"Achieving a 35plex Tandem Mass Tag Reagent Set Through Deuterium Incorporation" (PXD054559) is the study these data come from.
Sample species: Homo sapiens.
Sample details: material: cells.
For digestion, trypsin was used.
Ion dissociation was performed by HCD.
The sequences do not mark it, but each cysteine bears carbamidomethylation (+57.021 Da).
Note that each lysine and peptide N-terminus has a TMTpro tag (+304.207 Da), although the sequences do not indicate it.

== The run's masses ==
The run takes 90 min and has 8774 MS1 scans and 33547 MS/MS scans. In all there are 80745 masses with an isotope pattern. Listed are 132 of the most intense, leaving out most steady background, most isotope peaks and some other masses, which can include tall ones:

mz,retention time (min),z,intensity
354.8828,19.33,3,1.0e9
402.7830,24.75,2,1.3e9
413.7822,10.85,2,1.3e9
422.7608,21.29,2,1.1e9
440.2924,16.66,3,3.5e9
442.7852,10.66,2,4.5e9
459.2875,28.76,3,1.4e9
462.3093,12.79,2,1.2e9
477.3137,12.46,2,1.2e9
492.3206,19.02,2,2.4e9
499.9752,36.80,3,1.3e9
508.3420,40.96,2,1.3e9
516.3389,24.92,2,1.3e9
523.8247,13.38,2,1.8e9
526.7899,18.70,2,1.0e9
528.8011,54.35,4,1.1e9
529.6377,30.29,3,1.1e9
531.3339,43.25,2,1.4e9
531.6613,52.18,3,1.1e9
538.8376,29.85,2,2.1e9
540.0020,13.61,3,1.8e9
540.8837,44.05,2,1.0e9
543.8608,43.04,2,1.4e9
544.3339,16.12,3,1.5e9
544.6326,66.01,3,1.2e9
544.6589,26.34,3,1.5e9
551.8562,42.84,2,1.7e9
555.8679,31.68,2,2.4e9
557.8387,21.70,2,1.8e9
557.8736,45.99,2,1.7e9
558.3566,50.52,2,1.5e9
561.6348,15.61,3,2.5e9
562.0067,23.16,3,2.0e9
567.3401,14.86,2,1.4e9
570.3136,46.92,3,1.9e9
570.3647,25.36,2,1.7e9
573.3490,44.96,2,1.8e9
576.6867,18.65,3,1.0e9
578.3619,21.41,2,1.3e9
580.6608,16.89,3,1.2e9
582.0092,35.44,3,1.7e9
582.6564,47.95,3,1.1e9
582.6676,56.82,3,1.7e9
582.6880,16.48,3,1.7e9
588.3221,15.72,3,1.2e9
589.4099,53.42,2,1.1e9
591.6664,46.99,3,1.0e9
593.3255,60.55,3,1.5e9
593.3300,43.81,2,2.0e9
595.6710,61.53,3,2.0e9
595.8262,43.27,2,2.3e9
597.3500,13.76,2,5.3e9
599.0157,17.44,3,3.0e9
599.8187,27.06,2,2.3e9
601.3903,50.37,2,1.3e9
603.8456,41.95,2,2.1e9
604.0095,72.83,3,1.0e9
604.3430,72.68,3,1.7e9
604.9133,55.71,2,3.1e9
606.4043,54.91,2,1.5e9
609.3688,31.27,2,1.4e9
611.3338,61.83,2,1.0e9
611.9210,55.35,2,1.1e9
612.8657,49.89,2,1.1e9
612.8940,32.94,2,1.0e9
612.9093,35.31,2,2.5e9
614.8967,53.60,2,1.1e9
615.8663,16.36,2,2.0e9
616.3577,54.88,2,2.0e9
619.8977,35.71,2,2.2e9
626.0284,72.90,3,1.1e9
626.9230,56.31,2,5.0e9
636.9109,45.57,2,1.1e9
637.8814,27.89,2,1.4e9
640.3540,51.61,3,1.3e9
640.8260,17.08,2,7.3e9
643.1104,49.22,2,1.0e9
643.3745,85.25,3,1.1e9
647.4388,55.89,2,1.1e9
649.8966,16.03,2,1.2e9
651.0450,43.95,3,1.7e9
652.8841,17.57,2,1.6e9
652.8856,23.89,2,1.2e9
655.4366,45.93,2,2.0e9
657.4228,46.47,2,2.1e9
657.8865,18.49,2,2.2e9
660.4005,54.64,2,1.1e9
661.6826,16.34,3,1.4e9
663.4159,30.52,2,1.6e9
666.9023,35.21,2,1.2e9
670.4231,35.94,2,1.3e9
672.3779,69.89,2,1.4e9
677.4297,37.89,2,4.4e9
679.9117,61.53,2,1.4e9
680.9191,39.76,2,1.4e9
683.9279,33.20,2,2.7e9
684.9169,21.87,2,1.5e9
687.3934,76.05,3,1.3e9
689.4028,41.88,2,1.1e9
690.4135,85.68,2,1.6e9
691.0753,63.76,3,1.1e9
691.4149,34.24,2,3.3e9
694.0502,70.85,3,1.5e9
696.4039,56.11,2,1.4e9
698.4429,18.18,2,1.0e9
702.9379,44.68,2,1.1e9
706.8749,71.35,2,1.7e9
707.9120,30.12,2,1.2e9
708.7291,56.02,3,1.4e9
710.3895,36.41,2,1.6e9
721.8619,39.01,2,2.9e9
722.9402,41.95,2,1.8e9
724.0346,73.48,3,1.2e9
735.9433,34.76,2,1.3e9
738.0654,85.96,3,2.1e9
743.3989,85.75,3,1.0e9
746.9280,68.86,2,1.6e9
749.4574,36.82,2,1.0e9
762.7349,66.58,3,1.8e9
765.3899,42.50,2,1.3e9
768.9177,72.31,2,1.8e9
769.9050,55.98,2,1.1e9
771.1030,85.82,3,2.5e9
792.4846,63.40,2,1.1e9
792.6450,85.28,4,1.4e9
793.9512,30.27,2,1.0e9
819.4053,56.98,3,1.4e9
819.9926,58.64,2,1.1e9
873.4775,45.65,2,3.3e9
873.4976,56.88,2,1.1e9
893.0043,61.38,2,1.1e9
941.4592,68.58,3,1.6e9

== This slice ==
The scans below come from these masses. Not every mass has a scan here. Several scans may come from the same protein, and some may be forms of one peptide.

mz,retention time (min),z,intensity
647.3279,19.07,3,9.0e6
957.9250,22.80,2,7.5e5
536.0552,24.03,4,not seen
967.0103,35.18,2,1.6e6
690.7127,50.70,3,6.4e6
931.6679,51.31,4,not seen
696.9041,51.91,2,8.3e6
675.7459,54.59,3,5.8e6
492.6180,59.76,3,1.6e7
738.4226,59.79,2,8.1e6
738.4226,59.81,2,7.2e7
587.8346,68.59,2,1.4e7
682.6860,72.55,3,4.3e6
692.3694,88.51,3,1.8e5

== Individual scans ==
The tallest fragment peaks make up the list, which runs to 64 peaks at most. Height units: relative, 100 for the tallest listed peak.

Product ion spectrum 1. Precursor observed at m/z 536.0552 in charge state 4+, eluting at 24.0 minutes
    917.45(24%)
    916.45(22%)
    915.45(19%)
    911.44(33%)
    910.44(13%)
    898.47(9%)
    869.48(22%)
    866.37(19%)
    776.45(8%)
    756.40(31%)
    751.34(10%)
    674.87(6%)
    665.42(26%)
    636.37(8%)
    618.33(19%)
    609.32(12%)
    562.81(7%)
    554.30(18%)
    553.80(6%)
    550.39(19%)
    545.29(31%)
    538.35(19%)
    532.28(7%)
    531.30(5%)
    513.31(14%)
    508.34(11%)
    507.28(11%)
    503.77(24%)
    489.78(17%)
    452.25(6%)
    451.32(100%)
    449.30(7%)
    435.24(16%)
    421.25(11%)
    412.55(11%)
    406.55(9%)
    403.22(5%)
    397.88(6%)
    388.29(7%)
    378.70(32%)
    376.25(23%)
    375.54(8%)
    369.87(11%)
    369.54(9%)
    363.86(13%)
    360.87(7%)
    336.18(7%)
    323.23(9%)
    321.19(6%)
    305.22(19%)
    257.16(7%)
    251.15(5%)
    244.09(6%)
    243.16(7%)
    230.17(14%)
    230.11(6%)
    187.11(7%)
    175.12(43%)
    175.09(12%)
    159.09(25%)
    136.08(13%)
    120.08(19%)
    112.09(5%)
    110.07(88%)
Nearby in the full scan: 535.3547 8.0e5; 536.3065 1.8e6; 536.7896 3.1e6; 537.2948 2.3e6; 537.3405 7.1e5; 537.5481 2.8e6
Proposed sequence: AHQDIHTQLQDVK [confident]
Source protein: Golgi integral membrane protein 4 (GOLIM4, O00461)
Marked peaks:
    917.45(24%) unknown
    916.45(22%) unknown
    915.45(19%) unknown
    911.44(33%) unknown
    910.44(13%) unknown
    898.47(9%) unknown
    869.48(22%) b5
    866.37(19%) unknown
    776.45(8%) y4-NH3
    756.40(31%) b4
    751.34(10%) unknown
    674.87(6%) b9++
    665.42(26%) y3
    636.37(8%) unknown
    618.33(19%) b8++
    609.32(12%) b8-H2O++
    562.81(7%) unknown
    554.30(18%) b7++
    553.80(6%) unknown
    550.39(19%) y2
    545.29(31%) b7-H2O++
    538.35(19%) unknown
    532.28(7%) unknown
    531.30(5%) unknown
    513.31(14%) b2
    508.34(11%) unknown
    507.28(11%) unknown
    503.77(24%) b6++
    489.78(17%) unknown
    452.25(6%) unknown
    451.32(100%) y1
    449.30(7%) unknown
    435.24(16%) b5++
    421.25(11%) unknown
    412.55(11%) b8+++
    406.55(9%) unknown
    403.22(5%) unknown
    397.88(6%) unknown
    388.29(7%) unknown
    378.70(32%) b4++
    376.25(23%) b1
    375.54(8%) unknown
    369.87(11%) b7+++
    369.54(9%) unknown
    363.86(13%) unknown
    360.87(7%) unknown
    336.18(7%) b6+++
    323.23(9%) unknown
    321.19(6%) b3++
    305.22(19%) tag ion
    257.16(7%) b2++
    251.15(5%) IH internal
    244.09(6%) QD internal
    243.16(7%) unknown
    230.17(14%) unknown
    230.11(6%) TQ internal
    187.11(7%) unknown
    175.12(43%) unknown
    175.09(12%) unknown
    159.09(25%) unknown
    136.08(13%) unknown
    120.08(19%) unknown
    112.09(5%) unknown
    110.07(88%) imm H

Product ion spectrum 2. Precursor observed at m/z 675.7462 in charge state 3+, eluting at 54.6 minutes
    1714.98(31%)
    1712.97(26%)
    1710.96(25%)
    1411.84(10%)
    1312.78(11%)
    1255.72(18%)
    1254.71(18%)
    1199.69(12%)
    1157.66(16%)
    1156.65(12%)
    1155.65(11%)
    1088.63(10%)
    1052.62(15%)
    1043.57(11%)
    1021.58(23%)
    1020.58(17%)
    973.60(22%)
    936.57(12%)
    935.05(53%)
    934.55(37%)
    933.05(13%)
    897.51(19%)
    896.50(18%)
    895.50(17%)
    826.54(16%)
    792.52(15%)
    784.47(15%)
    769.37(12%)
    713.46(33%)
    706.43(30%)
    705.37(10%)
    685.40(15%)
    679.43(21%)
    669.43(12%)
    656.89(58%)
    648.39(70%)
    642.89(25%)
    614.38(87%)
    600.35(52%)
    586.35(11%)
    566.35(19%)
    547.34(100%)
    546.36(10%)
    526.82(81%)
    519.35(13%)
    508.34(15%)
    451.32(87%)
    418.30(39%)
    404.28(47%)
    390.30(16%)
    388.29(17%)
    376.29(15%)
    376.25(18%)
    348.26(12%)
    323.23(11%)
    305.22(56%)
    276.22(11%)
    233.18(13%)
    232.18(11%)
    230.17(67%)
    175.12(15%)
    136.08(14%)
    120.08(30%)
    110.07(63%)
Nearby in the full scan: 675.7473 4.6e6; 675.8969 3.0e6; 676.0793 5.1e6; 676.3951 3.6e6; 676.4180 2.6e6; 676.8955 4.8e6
Proposed sequence: AKEDFLVYK [confident]
Source protein: Golgi integral membrane protein 4 (GOLIM4, O00461)
Marked peaks:
    1714.98(31%) unknown
    1712.97(26%) unknown
    1710.96(25%) unknown
    1411.84(10%) b7
    1312.78(11%) b6
    1255.72(18%) unknown
    1254.71(18%) unknown
    1199.69(12%) b5
    1157.66(16%) unknown
    1156.65(12%) unknown
    1155.65(11%) unknown
    1088.63(10%) y6
    1052.62(15%) b4
    1043.57(11%) unknown
    1021.58(23%) unknown
    1020.58(17%) unknown
    973.60(22%) y5
    936.57(12%) unknown
    935.05(53%) unknown
    934.55(37%) unknown
    933.05(13%) unknown
    897.51(19%) unknown
    896.50(18%) unknown
    895.50(17%) unknown
    826.54(16%) y4
    792.52(15%) unknown
    784.47(15%) unknown
    769.37(12%) unknown
    713.46(33%) y3
    706.43(30%) b7++
    705.37(10%) unknown
    685.40(15%) unknown
    679.43(21%) unknown
    669.43(12%) unknown
    656.89(58%) b6++
    648.39(70%) unknown
    642.89(25%) unknown
    614.38(87%) y2
    600.35(52%) b5++
    586.35(11%) unknown
    566.35(19%) unknown
    547.34(100%) unknown
    546.36(10%) unknown
    526.82(81%) b4++
    519.35(13%) unknown
    508.34(15%) unknown
    451.32(87%) y1
    418.30(39%) unknown
    404.28(47%) unknown
    390.30(16%) unknown
    388.29(17%) unknown
    376.29(15%) unknown
    376.25(18%) b1
    348.26(12%) a1
    323.23(11%) unknown
    305.22(56%) tag ion
    276.22(11%) unknown
    233.18(13%) unknown
    232.18(11%) unknown
    230.17(67%) unknown
    175.12(15%) unknown
    136.08(14%) imm Y
    120.08(30%) imm F
    110.07(63%) unknown

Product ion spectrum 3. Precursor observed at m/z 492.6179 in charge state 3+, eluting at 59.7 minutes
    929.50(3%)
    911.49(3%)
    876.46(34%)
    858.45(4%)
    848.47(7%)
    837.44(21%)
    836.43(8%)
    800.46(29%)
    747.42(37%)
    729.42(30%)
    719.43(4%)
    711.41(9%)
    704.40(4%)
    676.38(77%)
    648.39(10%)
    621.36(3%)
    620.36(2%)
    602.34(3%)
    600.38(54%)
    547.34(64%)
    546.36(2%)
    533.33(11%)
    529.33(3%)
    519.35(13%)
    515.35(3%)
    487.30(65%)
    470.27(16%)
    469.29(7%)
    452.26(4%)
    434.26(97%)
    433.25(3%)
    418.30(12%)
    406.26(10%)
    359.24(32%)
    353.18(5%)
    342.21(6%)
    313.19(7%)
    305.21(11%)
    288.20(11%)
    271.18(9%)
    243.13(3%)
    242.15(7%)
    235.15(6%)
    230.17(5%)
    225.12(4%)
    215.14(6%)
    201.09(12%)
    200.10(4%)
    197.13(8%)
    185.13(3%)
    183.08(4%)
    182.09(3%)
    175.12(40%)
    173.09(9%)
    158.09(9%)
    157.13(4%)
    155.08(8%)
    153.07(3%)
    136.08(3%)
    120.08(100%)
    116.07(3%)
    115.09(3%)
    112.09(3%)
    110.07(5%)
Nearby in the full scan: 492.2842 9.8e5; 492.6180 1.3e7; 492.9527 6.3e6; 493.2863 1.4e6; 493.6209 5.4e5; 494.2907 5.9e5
Proposed sequence: EIEAEIQALR [confident]
Source protein: Neurofilament medium polypeptide (NEFM, P07197)
Marked peaks:
    929.50(3%) y8
    911.49(3%) y8-H2O
    876.46(34%) b5
    858.45(4%) b5-H2O
    848.47(7%) a5
    837.44(21%) unknown
    836.43(8%) unknown
    800.46(29%) y7
    747.42(37%) b4
    729.42(30%) y6
    719.43(4%) a4
    711.41(9%) y6-H2O
    704.40(4%) unknown
    676.38(77%) b3
    648.39(10%) a3
    621.36(3%) unknown
    620.36(2%) unknown
    602.34(3%) unknown
    600.38(54%) y5
    547.34(64%) b2
    546.36(2%) unknown
    533.33(11%) unknown
    529.33(3%) b2-H2O
    519.35(13%) a2
    515.35(3%) unknown
    487.30(65%) y4
    470.27(16%) y4-NH3
    469.29(7%) y4-H2O
    452.26(4%) unknown
    434.26(97%) b1
    433.25(3%) unknown
    418.30(12%) unknown
    406.26(10%) a1
    359.24(32%) y3
    353.18(5%) unknown
    342.21(6%) y3-NH3
    313.19(7%) IQA internal
    305.21(11%) tag ion
    288.20(11%) y2
    271.18(9%) y2-NH3
    243.13(3%) IE internal
    242.15(7%) IQ internal
    235.15(6%) unknown
    230.17(5%) unknown
    225.12(4%) IE-H2O internal
    215.14(6%) IE-CO internal
    201.09(12%) EA internal
    200.10(4%) QA internal
    197.13(8%) unknown
    185.13(3%) AL internal
    183.08(4%) EA-H2O internal
    182.09(3%) unknown
    175.12(40%) y1
    173.09(9%) EA-CO internal
    158.09(9%) y1-NH3
    157.13(4%) AL-CO internal
    155.08(8%) unknown
    153.07(3%) unknown
    136.08(3%) unknown
    120.08(100%) unknown
    116.07(3%) unknown
    115.09(3%) unknown
    112.09(3%) imm R-NH3
    110.07(5%) unknown

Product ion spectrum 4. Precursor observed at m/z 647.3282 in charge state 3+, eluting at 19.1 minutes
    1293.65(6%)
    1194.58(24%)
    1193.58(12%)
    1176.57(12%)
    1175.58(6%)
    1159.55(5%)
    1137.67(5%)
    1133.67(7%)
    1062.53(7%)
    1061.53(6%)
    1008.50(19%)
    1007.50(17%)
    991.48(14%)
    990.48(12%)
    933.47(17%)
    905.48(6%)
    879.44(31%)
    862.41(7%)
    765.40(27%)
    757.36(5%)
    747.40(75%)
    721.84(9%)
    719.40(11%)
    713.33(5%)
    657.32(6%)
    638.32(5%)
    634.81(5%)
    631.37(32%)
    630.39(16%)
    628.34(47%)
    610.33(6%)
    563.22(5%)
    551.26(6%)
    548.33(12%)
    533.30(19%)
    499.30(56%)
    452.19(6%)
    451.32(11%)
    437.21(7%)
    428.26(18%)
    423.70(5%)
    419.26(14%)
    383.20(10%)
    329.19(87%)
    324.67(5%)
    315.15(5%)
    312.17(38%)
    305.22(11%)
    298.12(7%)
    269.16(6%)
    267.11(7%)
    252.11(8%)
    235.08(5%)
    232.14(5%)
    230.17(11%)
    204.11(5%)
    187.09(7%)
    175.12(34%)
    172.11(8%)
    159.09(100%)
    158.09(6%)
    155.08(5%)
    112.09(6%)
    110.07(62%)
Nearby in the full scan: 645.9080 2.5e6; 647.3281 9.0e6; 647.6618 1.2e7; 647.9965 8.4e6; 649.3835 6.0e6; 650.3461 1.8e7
Proposed sequence: NNDVWQNHEAVPGR [confident]
Source protein: Golgi integral membrane protein 4 (GOLIM4, O00461)
Marked peaks:
    1293.65(6%) unknown
    1194.58(24%) unknown
    1193.58(12%) y10
    1176.57(12%) unknown
    1175.58(6%) b7
    1159.55(5%) unknown
    1137.67(5%) unknown
    1133.67(7%) unknown
    1062.53(7%) b6 M+1
    1061.53(6%) b6
    1008.50(19%) y9 M+1
    1007.50(17%) y9
    991.48(14%) y9-NH3 M+1
    990.48(12%) y9-NH3
    933.47(17%) b5
    905.48(6%) a5
    879.44(31%) y8
    862.41(7%) y8-NH3
    765.40(27%) y7
    757.36(5%) unknown
    747.40(75%) b4
    721.84(9%) unknown
    719.40(11%) a4
    713.33(5%) unknown
    657.32(6%) unknown
    638.32(5%) unknown
    634.81(5%) unknown
    631.37(32%) unknown
    630.39(16%) unknown
    628.34(47%) y6
    610.33(6%) y6-H2O
    563.22(5%) unknown
    551.26(6%) unknown
    548.33(12%) unknown
    533.30(19%) b2
    499.30(56%) y5
    452.19(6%) NHEA internal
    451.32(11%) unknown
    437.21(7%) HEAV internal
    428.26(18%) y4
    423.70(5%) unknown
    419.26(14%) b1
    383.20(10%) y7++
    329.19(87%) y3
    324.67(5%) unknown
    315.15(5%) WQ internal
    312.17(38%) y3-NH3
    305.22(11%) tag ion
    298.12(7%) unknown
    269.16(6%) unknown
    267.11(7%) HE internal
    252.11(8%) NH internal
    235.08(5%) unknown
    232.14(5%) y2
    230.17(11%) unknown
    204.11(5%) unknown
    187.09(7%) unknown
    175.12(34%) y1
    172.11(8%) unknown
    159.09(100%) imm W
    158.09(6%) y1-NH3
    155.08(5%) PG internal
    112.09(6%) imm R-NH3
    110.07(62%) imm H

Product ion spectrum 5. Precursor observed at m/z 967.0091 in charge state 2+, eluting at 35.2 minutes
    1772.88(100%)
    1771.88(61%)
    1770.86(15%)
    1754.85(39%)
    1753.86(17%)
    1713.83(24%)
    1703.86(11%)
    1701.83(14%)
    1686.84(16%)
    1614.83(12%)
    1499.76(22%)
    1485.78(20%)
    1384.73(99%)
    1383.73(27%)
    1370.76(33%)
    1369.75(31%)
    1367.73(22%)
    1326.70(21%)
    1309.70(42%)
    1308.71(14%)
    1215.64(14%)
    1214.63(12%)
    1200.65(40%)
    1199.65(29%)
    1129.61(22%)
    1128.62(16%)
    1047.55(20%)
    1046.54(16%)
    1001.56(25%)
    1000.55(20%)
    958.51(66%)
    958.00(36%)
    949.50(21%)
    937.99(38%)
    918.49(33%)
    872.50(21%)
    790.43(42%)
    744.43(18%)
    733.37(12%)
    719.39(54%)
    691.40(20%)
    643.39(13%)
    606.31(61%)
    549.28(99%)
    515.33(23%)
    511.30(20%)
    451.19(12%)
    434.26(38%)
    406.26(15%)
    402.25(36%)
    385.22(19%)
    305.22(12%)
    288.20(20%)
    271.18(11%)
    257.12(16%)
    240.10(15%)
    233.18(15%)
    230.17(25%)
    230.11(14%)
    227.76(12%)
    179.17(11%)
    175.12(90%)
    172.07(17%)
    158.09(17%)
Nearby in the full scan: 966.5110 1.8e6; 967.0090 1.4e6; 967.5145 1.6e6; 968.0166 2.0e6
Proposed sequence: not identified

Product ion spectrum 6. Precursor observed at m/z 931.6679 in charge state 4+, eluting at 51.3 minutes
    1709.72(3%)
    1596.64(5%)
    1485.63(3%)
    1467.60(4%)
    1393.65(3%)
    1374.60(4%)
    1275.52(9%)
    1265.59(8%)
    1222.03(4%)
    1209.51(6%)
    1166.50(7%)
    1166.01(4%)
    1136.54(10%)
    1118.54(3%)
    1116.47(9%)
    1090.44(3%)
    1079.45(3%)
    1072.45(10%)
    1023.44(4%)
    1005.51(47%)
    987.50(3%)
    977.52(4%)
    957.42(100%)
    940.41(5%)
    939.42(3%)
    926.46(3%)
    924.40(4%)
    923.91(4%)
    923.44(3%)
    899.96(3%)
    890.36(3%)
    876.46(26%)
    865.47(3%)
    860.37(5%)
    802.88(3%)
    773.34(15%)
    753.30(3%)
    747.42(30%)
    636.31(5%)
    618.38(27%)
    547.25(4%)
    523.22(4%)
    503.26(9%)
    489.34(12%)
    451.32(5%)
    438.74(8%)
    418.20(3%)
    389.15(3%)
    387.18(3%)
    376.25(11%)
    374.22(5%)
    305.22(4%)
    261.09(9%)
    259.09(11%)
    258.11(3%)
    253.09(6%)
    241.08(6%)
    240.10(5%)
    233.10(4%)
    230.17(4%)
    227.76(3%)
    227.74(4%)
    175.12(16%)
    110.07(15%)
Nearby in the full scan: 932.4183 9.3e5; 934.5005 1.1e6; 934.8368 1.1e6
Proposed sequence: ALEEEEMEQVGQAEHLEEEHDPSPEEQDR [confident]
Source protein: Golgi integral membrane protein 4 (GOLIM4, O00461)
Marked peaks:
    1709.72(3%) y14
    1596.64(5%) y13
    1485.63(3%) unknown
    1467.60(4%) y12
    1393.65(3%) b9
    1374.60(4%) unknown
    1275.52(9%) unknown
    1265.59(8%) b8
    1222.03(4%) unknown
    1209.51(6%) y10
    1166.50(7%) unknown
    1166.01(4%) y20++
    1136.54(10%) b7
    1118.54(3%) b7-H2O
    1116.47(9%) y19++
    1090.44(3%) unknown
    1079.45(3%) y18-NH3++
    1072.45(10%) y9
    1023.44(4%) unknown
    1005.51(47%) b6
    987.50(3%) b6-H2O
    977.52(4%) unknown
    957.42(100%) y8
    940.41(5%) y8-NH3
    939.42(3%) y8-H2O
    926.46(3%) unknown
    924.40(4%) unknown
    923.91(4%) y15++
    923.44(3%) unknown
    899.96(3%) unknown
    890.36(3%) unknown
    876.46(26%) b5
    865.47(3%) unknown
    860.37(5%) y7
    802.88(3%) unknown
    773.34(15%) y6
    753.30(3%) unknown
    747.42(30%) b4
    636.31(5%) unknown
    618.38(27%) b3
    547.25(4%) y4
    523.22(4%) unknown
    503.26(9%) unknown
    489.34(12%) b2
    451.32(5%) unknown
    438.74(8%) unknown
    418.20(3%) y3
    389.15(3%) MEQ internal
    387.18(3%) y6++
    376.25(11%) b1
    374.22(5%) unknown
    305.22(4%) tag ion
    261.09(9%) EM internal
    259.09(11%) EE internal
    258.11(3%) EQ internal
    253.09(6%) HD internal
    241.08(6%) EE-H2O internal
    240.10(5%) EQ-H2O internal
    233.10(4%) EM-CO internal
    230.17(4%) unknown
    227.76(3%) unknown
    227.74(4%) unknown
    175.12(16%) y1
    110.07(15%) imm H

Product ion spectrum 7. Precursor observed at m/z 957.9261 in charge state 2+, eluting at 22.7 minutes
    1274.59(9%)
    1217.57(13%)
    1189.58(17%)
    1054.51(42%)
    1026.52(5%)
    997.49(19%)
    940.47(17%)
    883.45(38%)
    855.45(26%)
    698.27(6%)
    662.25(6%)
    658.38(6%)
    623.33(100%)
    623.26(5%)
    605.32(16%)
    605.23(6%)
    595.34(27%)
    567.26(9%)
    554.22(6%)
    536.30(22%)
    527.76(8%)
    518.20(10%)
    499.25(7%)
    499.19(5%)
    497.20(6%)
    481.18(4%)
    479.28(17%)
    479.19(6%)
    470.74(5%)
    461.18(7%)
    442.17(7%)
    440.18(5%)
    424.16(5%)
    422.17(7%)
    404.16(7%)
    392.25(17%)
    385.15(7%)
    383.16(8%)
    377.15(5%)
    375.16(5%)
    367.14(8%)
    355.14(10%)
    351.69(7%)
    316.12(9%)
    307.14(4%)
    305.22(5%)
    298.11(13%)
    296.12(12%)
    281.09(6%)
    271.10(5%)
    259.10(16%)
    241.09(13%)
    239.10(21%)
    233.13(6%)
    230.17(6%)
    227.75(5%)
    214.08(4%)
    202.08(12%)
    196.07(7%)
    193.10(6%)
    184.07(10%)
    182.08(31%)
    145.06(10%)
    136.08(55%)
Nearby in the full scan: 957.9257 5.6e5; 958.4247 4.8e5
Proposed sequence: SSGSPYGGGYGSGGGSGGY [confident]
Source protein: Heterogeneous nuclear ribonucleoprotein A3 (HNRNPA3, P51991)
Marked peaks:
    1274.59(9%) b11
    1217.57(13%) b10
    1189.58(17%) a10
    1054.51(42%) b9
    1026.52(5%) a9
    997.49(19%) b8
    940.47(17%) b7
    883.45(38%) b6
    855.45(26%) a6
    698.27(6%) y9
    662.25(6%) unknown
    658.38(6%) unknown
    623.33(100%) b4
    623.26(5%) unknown
    605.32(16%) b4-H2O
    605.23(6%) unknown
    595.34(27%) a4
    567.26(9%) unknown
    554.22(6%) y7
    536.30(22%) b3
    527.76(8%) unknown
    518.20(10%) unknown
    499.25(7%) unknown
    499.19(5%) unknown
    497.20(6%) y6
    481.18(4%) unknown
    479.28(17%) b2
    479.19(6%) y6-H2O
    470.74(5%) unknown
    461.18(7%) unknown
    442.17(7%) unknown
    440.18(5%) y5
    424.16(5%) unknown
    422.17(7%) y5-H2O
    404.16(7%) unknown
    392.25(17%) b1
    385.15(7%) unknown
    383.16(8%) y4
    377.15(5%) unknown
    375.16(5%) unknown
    367.14(8%) unknown
    355.14(10%) unknown
    351.69(7%) unknown
    316.12(9%) unknown
    307.14(4%) unknown
    305.22(5%) tag ion
    298.11(13%) unknown
    296.12(12%) y3
    281.09(6%) unknown
    271.10(5%) unknown
    259.10(16%) GSGG internal
    241.09(13%) unknown
    239.10(21%) y2
    233.13(6%) unknown
    230.17(6%) unknown
    227.75(5%) unknown
    214.08(4%) unknown
    202.08(12%) GSG internal
    196.07(7%) unknown
    193.10(6%) unknown
    184.07(10%) GSG-H2O internal
    182.08(31%) y1
    145.06(10%) SG internal
    136.08(55%) imm Y

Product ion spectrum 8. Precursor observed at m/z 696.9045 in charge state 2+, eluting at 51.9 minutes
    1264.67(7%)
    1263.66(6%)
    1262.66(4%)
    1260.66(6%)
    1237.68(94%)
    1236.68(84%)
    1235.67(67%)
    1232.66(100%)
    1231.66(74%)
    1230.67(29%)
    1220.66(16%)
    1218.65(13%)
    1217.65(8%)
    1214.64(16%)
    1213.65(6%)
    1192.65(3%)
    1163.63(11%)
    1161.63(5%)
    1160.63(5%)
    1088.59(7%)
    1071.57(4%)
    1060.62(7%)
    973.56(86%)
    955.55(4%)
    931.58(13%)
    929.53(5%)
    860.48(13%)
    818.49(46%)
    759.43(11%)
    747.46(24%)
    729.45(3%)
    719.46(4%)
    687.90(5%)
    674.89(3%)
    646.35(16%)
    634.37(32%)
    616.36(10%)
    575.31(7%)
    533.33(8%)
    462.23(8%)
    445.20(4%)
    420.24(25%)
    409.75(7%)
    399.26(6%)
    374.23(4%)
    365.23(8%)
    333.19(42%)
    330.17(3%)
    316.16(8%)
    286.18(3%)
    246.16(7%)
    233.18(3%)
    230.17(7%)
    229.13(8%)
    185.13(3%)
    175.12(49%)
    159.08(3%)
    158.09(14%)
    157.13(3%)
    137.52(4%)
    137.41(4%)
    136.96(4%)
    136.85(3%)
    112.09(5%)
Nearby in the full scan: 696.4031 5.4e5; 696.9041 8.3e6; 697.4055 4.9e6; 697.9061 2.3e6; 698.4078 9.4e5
Proposed sequence: DLTIAIESAR [confident]
Source protein: Isoform 2 of H(+)/Cl(-) exchange transporter 3 (CLCN3, P51790-2) (or a close relative)
Marked peaks:
    1264.67(7%) unknown
    1263.66(6%) unknown
    1262.66(4%) unknown
    1260.66(6%) unknown
    1237.68(94%) unknown
    1236.68(84%) unknown
    1235.67(67%) unknown
    1232.66(100%) unknown
    1231.66(74%) unknown
    1230.67(29%) unknown
    1220.66(16%) unknown
    1218.65(13%) unknown
    1217.65(8%) unknown
    1214.64(16%) unknown
    1213.65(6%) unknown
    1192.65(3%) unknown
    1163.63(11%) unknown
    1161.63(5%) unknown
    1160.63(5%) unknown
    1088.59(7%) unknown
    1071.57(4%) unknown
    1060.62(7%) b7
    973.56(86%) y9
    955.55(4%) y9-H2O
    931.58(13%) b6
    929.53(5%) unknown
    860.48(13%) y8
    818.49(46%) b5
    759.43(11%) y7
    747.46(24%) b4
    729.45(3%) b4-H2O
    719.46(4%) a4
    687.90(5%) prec-H2O++
    674.89(3%) unknown
    646.35(16%) y6
    634.37(32%) b3
    616.36(10%) b3-H2O
    575.31(7%) y5
    533.33(8%) b2
    462.23(8%) y4
    445.20(4%) y4-NH3
    420.24(25%) b1
    409.75(7%) unknown
    399.26(6%) LTIA internal
    374.23(4%) unknown
    365.23(8%) unknown
    333.19(42%) y3
    330.17(3%) IES internal
    316.16(8%) y3-NH3
    286.18(3%) TIA internal
    246.16(7%) y2
    233.18(3%) unknown
    230.17(7%) unknown
    229.13(8%) y2-NH3
    185.13(3%) IA internal
    175.12(49%) y1
    159.08(3%) SA internal
    158.09(14%) y1-NH3
    157.13(3%) IA-CO internal
    137.52(4%) unknown
    137.41(4%) unknown
    136.96(4%) unknown
    136.85(3%) unknown
    112.09(5%) imm R-NH3

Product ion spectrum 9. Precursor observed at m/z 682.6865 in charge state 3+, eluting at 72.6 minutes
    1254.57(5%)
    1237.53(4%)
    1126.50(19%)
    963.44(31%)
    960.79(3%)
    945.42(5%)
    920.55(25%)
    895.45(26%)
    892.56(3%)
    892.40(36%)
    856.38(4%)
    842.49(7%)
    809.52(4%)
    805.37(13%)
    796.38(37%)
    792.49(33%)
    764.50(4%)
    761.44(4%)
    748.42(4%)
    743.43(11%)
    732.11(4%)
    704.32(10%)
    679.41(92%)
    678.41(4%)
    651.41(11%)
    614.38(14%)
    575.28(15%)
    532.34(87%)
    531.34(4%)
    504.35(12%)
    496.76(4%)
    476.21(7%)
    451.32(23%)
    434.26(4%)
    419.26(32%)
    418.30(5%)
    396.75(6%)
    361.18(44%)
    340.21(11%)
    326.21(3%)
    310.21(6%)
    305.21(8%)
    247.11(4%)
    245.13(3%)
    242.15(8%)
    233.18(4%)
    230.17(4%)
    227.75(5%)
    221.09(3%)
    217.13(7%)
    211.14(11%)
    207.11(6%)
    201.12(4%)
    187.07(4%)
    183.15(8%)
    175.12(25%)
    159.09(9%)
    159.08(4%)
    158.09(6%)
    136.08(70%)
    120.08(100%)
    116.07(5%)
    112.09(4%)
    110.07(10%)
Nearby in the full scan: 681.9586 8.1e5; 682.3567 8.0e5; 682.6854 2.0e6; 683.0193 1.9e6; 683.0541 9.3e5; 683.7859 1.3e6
Proposed sequence: NIFLQYASTEVDGER [confident]
Source protein: Electrogenic aspartate/glutamate antiporter SLC25A12, mitochondrial (SLC25A12, O75746)
Marked peaks:
    1254.57(5%) y11
    1237.53(4%) y11-NH3
    1126.50(19%) y10
    963.44(31%) y9
    960.79(3%) unknown
    945.42(5%) y9-H2O
    920.55(25%) b5
    895.45(26%) unknown
    892.56(3%) a5
    892.40(36%) y8
    856.38(4%) unknown
    842.49(7%) unknown
    809.52(4%) unknown
    805.37(13%) y7
    796.38(37%) unknown
    792.49(33%) b4
    764.50(4%) a4
    761.44(4%) unknown
    748.42(4%) unknown
    743.43(11%) unknown
    732.11(4%) unknown
    704.32(10%) y6
    679.41(92%) b3
    678.41(4%) unknown
    651.41(11%) a3
    614.38(14%) unknown
    575.28(15%) y5
    532.34(87%) b2
    531.34(4%) unknown
    504.35(12%) a2
    496.76(4%) unknown
    476.21(7%) y4
    451.32(23%) unknown
    434.26(4%) unknown
    419.26(32%) b1
    418.30(5%) unknown
    396.75(6%) unknown
    361.18(44%) y3
    340.21(11%) unknown
    326.21(3%) unknown
    310.21(6%) unknown
    305.21(8%) tag ion
    247.11(4%) unknown
    245.13(3%) unknown
    242.15(8%) LQ internal
    233.18(4%) unknown
    230.17(4%) unknown
    227.75(5%) unknown
    221.09(3%) unknown
    217.13(7%) unknown
    211.14(11%) unknown
    207.11(6%) unknown
    201.12(4%) unknown
    187.07(4%) GE internal
    183.15(8%) unknown
    175.12(25%) y1
    159.09(9%) unknown
    159.08(4%) AS internal
    158.09(6%) y1-NH3
    136.08(70%) imm Y
    120.08(100%) imm F
    116.07(5%) unknown
    112.09(4%) imm R-NH3
    110.07(10%) unknown

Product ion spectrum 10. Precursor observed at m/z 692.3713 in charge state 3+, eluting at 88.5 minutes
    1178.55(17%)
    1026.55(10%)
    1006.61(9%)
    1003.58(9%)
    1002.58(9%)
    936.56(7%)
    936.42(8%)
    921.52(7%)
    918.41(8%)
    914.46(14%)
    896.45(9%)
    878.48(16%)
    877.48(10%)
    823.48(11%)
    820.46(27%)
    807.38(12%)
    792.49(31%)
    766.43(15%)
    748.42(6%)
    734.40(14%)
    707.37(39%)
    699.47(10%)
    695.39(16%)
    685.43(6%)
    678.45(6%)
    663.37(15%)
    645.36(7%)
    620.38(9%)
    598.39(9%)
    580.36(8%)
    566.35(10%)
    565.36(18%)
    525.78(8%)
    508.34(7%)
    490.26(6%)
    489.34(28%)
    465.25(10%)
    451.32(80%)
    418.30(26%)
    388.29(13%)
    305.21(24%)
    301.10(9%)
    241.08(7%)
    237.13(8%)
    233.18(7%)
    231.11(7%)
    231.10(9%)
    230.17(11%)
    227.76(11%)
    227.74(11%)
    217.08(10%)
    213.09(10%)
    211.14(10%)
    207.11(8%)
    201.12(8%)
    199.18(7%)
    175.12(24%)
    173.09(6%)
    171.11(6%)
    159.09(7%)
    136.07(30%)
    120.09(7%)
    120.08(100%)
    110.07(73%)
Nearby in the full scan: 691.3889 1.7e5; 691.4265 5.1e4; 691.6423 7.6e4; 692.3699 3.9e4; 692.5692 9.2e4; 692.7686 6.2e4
Proposed sequence: LFIGGLSFETTDDSLR [confident]
Source protein: Heterogeneous nuclear ribonucleoprotein A3 (HNRNPA3, P51991)
Marked peaks:
    1178.55(17%) unknown
    1026.55(10%) unknown
    1006.61(9%) unknown
    1003.58(9%) unknown
    1002.58(9%) unknown
    936.56(7%) unknown
    936.42(8%) y8
    921.52(7%) unknown
    918.41(8%) y8-H2O
    914.46(14%) unknown
    896.45(9%) unknown
    878.48(16%) unknown
    877.48(10%) unknown
    823.48(11%) unknown
    820.46(27%) unknown
    807.38(12%) y7
    792.49(31%) b5
    766.43(15%) unknown
    748.42(6%) unknown
    734.40(14%) unknown
    707.37(39%) unknown
    699.47(10%) unknown
    695.39(16%) unknown
    685.43(6%) unknown
    678.45(6%) b3
    663.37(15%) unknown
    645.36(7%) unknown
    620.38(9%) unknown
    598.39(9%) unknown
    580.36(8%) unknown
    566.35(10%) unknown
    565.36(18%) b2
    525.78(8%) unknown
    508.34(7%) unknown
    490.26(6%) y4
    489.34(28%) unknown
    465.25(10%) unknown
    451.32(80%) unknown
    418.30(26%) b1
    388.29(13%) unknown
    305.21(24%) tag ion
    301.10(9%) unknown
    241.08(7%) unknown
    237.13(8%) unknown
    233.18(7%) unknown
    231.11(7%) unknown
    231.10(9%) unknown
    230.17(11%) unknown
    227.76(11%) unknown
    227.74(11%) unknown
    217.08(10%) unknown
    213.09(10%) unknown
    211.14(10%) unknown
    207.11(8%) unknown
    201.12(8%) unknown
    199.18(7%) unknown
    175.12(24%) y1
    173.09(6%) unknown
    171.11(6%) unknown
    159.09(7%) unknown
    136.07(30%) unknown
    120.09(7%) unknown
    120.08(100%) imm F
    110.07(73%) unknown

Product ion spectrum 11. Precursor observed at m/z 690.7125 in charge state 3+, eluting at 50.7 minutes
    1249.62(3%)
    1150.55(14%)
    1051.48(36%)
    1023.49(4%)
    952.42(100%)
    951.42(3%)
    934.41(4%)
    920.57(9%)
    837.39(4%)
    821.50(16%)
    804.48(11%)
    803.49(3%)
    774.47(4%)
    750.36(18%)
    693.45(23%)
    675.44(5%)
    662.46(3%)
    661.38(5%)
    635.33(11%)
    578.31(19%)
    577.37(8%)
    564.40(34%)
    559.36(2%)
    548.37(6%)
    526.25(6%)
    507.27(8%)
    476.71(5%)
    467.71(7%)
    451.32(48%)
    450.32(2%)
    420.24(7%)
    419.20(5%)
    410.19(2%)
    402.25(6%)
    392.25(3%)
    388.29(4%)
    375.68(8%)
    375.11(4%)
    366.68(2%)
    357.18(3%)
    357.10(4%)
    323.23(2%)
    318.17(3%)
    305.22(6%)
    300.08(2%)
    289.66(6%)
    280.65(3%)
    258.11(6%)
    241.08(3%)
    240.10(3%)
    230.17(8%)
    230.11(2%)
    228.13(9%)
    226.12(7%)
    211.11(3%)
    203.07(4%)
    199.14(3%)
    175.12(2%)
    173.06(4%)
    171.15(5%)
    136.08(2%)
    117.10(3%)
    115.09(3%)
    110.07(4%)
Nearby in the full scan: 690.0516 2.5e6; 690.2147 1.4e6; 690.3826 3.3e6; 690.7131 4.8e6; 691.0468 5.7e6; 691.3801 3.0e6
Proposed sequence: DSAGDSDVVVQELK [confident]
Source protein: Acetyl-coenzyme A synthetase 2-like, mitochondrial (ACSS1, Q9NUB1)
Marked peaks:
    1249.62(3%) b10
    1150.55(14%) b9
    1051.48(36%) b8
    1023.49(4%) a8
    952.42(100%) b7
    951.42(3%) unknown
    934.41(4%) b7-H2O
    920.57(9%) y5
    837.39(4%) b6
    821.50(16%) y4
    804.48(11%) y4-NH3
    803.49(3%) y4-H2O
    774.47(4%) unknown
    750.36(18%) b5
    693.45(23%) y3
    675.44(5%) y3-H2O
    662.46(3%) unknown
    661.38(5%) unknown
    635.33(11%) b4
    578.31(19%) b3
    577.37(8%) unknown
    564.40(34%) y2
    559.36(2%) unknown
    548.37(6%) unknown
    526.25(6%) unknown
    507.27(8%) b2
    476.71(5%) unknown
    467.71(7%) unknown
    451.32(48%) y1
    450.32(2%) unknown
    420.24(7%) b1
    419.20(5%) unknown
    410.19(2%) unknown
    402.25(6%) y4-H2O++
    392.25(3%) a1
    388.29(4%) unknown
    375.68(8%) unknown
    375.11(4%) GDSD internal
    366.68(2%) unknown
    357.18(3%) VQE internal
    357.10(4%) unknown
    323.23(2%) unknown
    318.17(3%) unknown
    305.22(6%) tag ion
    300.08(2%) unknown
    289.66(6%) unknown
    280.65(3%) unknown
    258.11(6%) QE internal
    241.08(3%) unknown
    240.10(3%) QE-H2O internal
    230.17(8%) unknown
    230.11(2%) QE-CO internal
    228.13(9%) VQ internal
    226.12(7%) unknown
    211.11(3%) unknown
    203.07(4%) DS internal
    199.14(3%) VV internal
    175.12(2%) unknown
    173.06(4%) GD internal
    171.15(5%) VV-CO internal
    136.08(2%) unknown
    117.10(3%) unknown
    115.09(3%) unknown
    110.07(4%) unknown

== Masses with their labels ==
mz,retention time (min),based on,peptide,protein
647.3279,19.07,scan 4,NNDVWQNHEAVPGR,GOLIM4
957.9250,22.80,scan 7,SSGSPYGGGYGSGGGSGGY,HNRNPA3
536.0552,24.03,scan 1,AHQDIHTQLQDVK,GOLIM4
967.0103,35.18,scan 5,unknown,-
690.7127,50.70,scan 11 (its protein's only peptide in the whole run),DSAGDSDVVVQELK,ACSS1 (rests on one peptide)
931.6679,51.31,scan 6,ALEEEEMEQVGQAEHLEEEHDPSPEEQDR,GOLIM4
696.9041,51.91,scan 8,DLTIAIESAR,CLCN3 (or a close relative)
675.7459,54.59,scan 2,AKEDFLVYK,GOLIM4
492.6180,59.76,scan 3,EIEAEIQALR,NEFM
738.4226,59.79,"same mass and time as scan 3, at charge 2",EIEAEIQALR,NEFM
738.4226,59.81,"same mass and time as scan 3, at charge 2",EIEAEIQALR,NEFM
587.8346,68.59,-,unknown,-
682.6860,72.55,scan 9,NIFLQYASTEVDGER,SLC25A12
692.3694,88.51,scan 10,LFIGGLSFETTDDSLR,HNRNPA3

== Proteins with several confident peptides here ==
- Scans 1, 2, 4 and 6: 4 peptides of Golgi integral membrane protein 4 (GOLIM4, O00461). These scans cover residues 85-93, 188-200, 285-298 and 342-370 of its 696 residues.
- Scans 7 and 10: 2 peptides of Heterogeneous nuclear ribonucleoprotein A3 (HNRNPA3, P51991). These scans cover residues 37-52 and 355-373 of its 378 residues.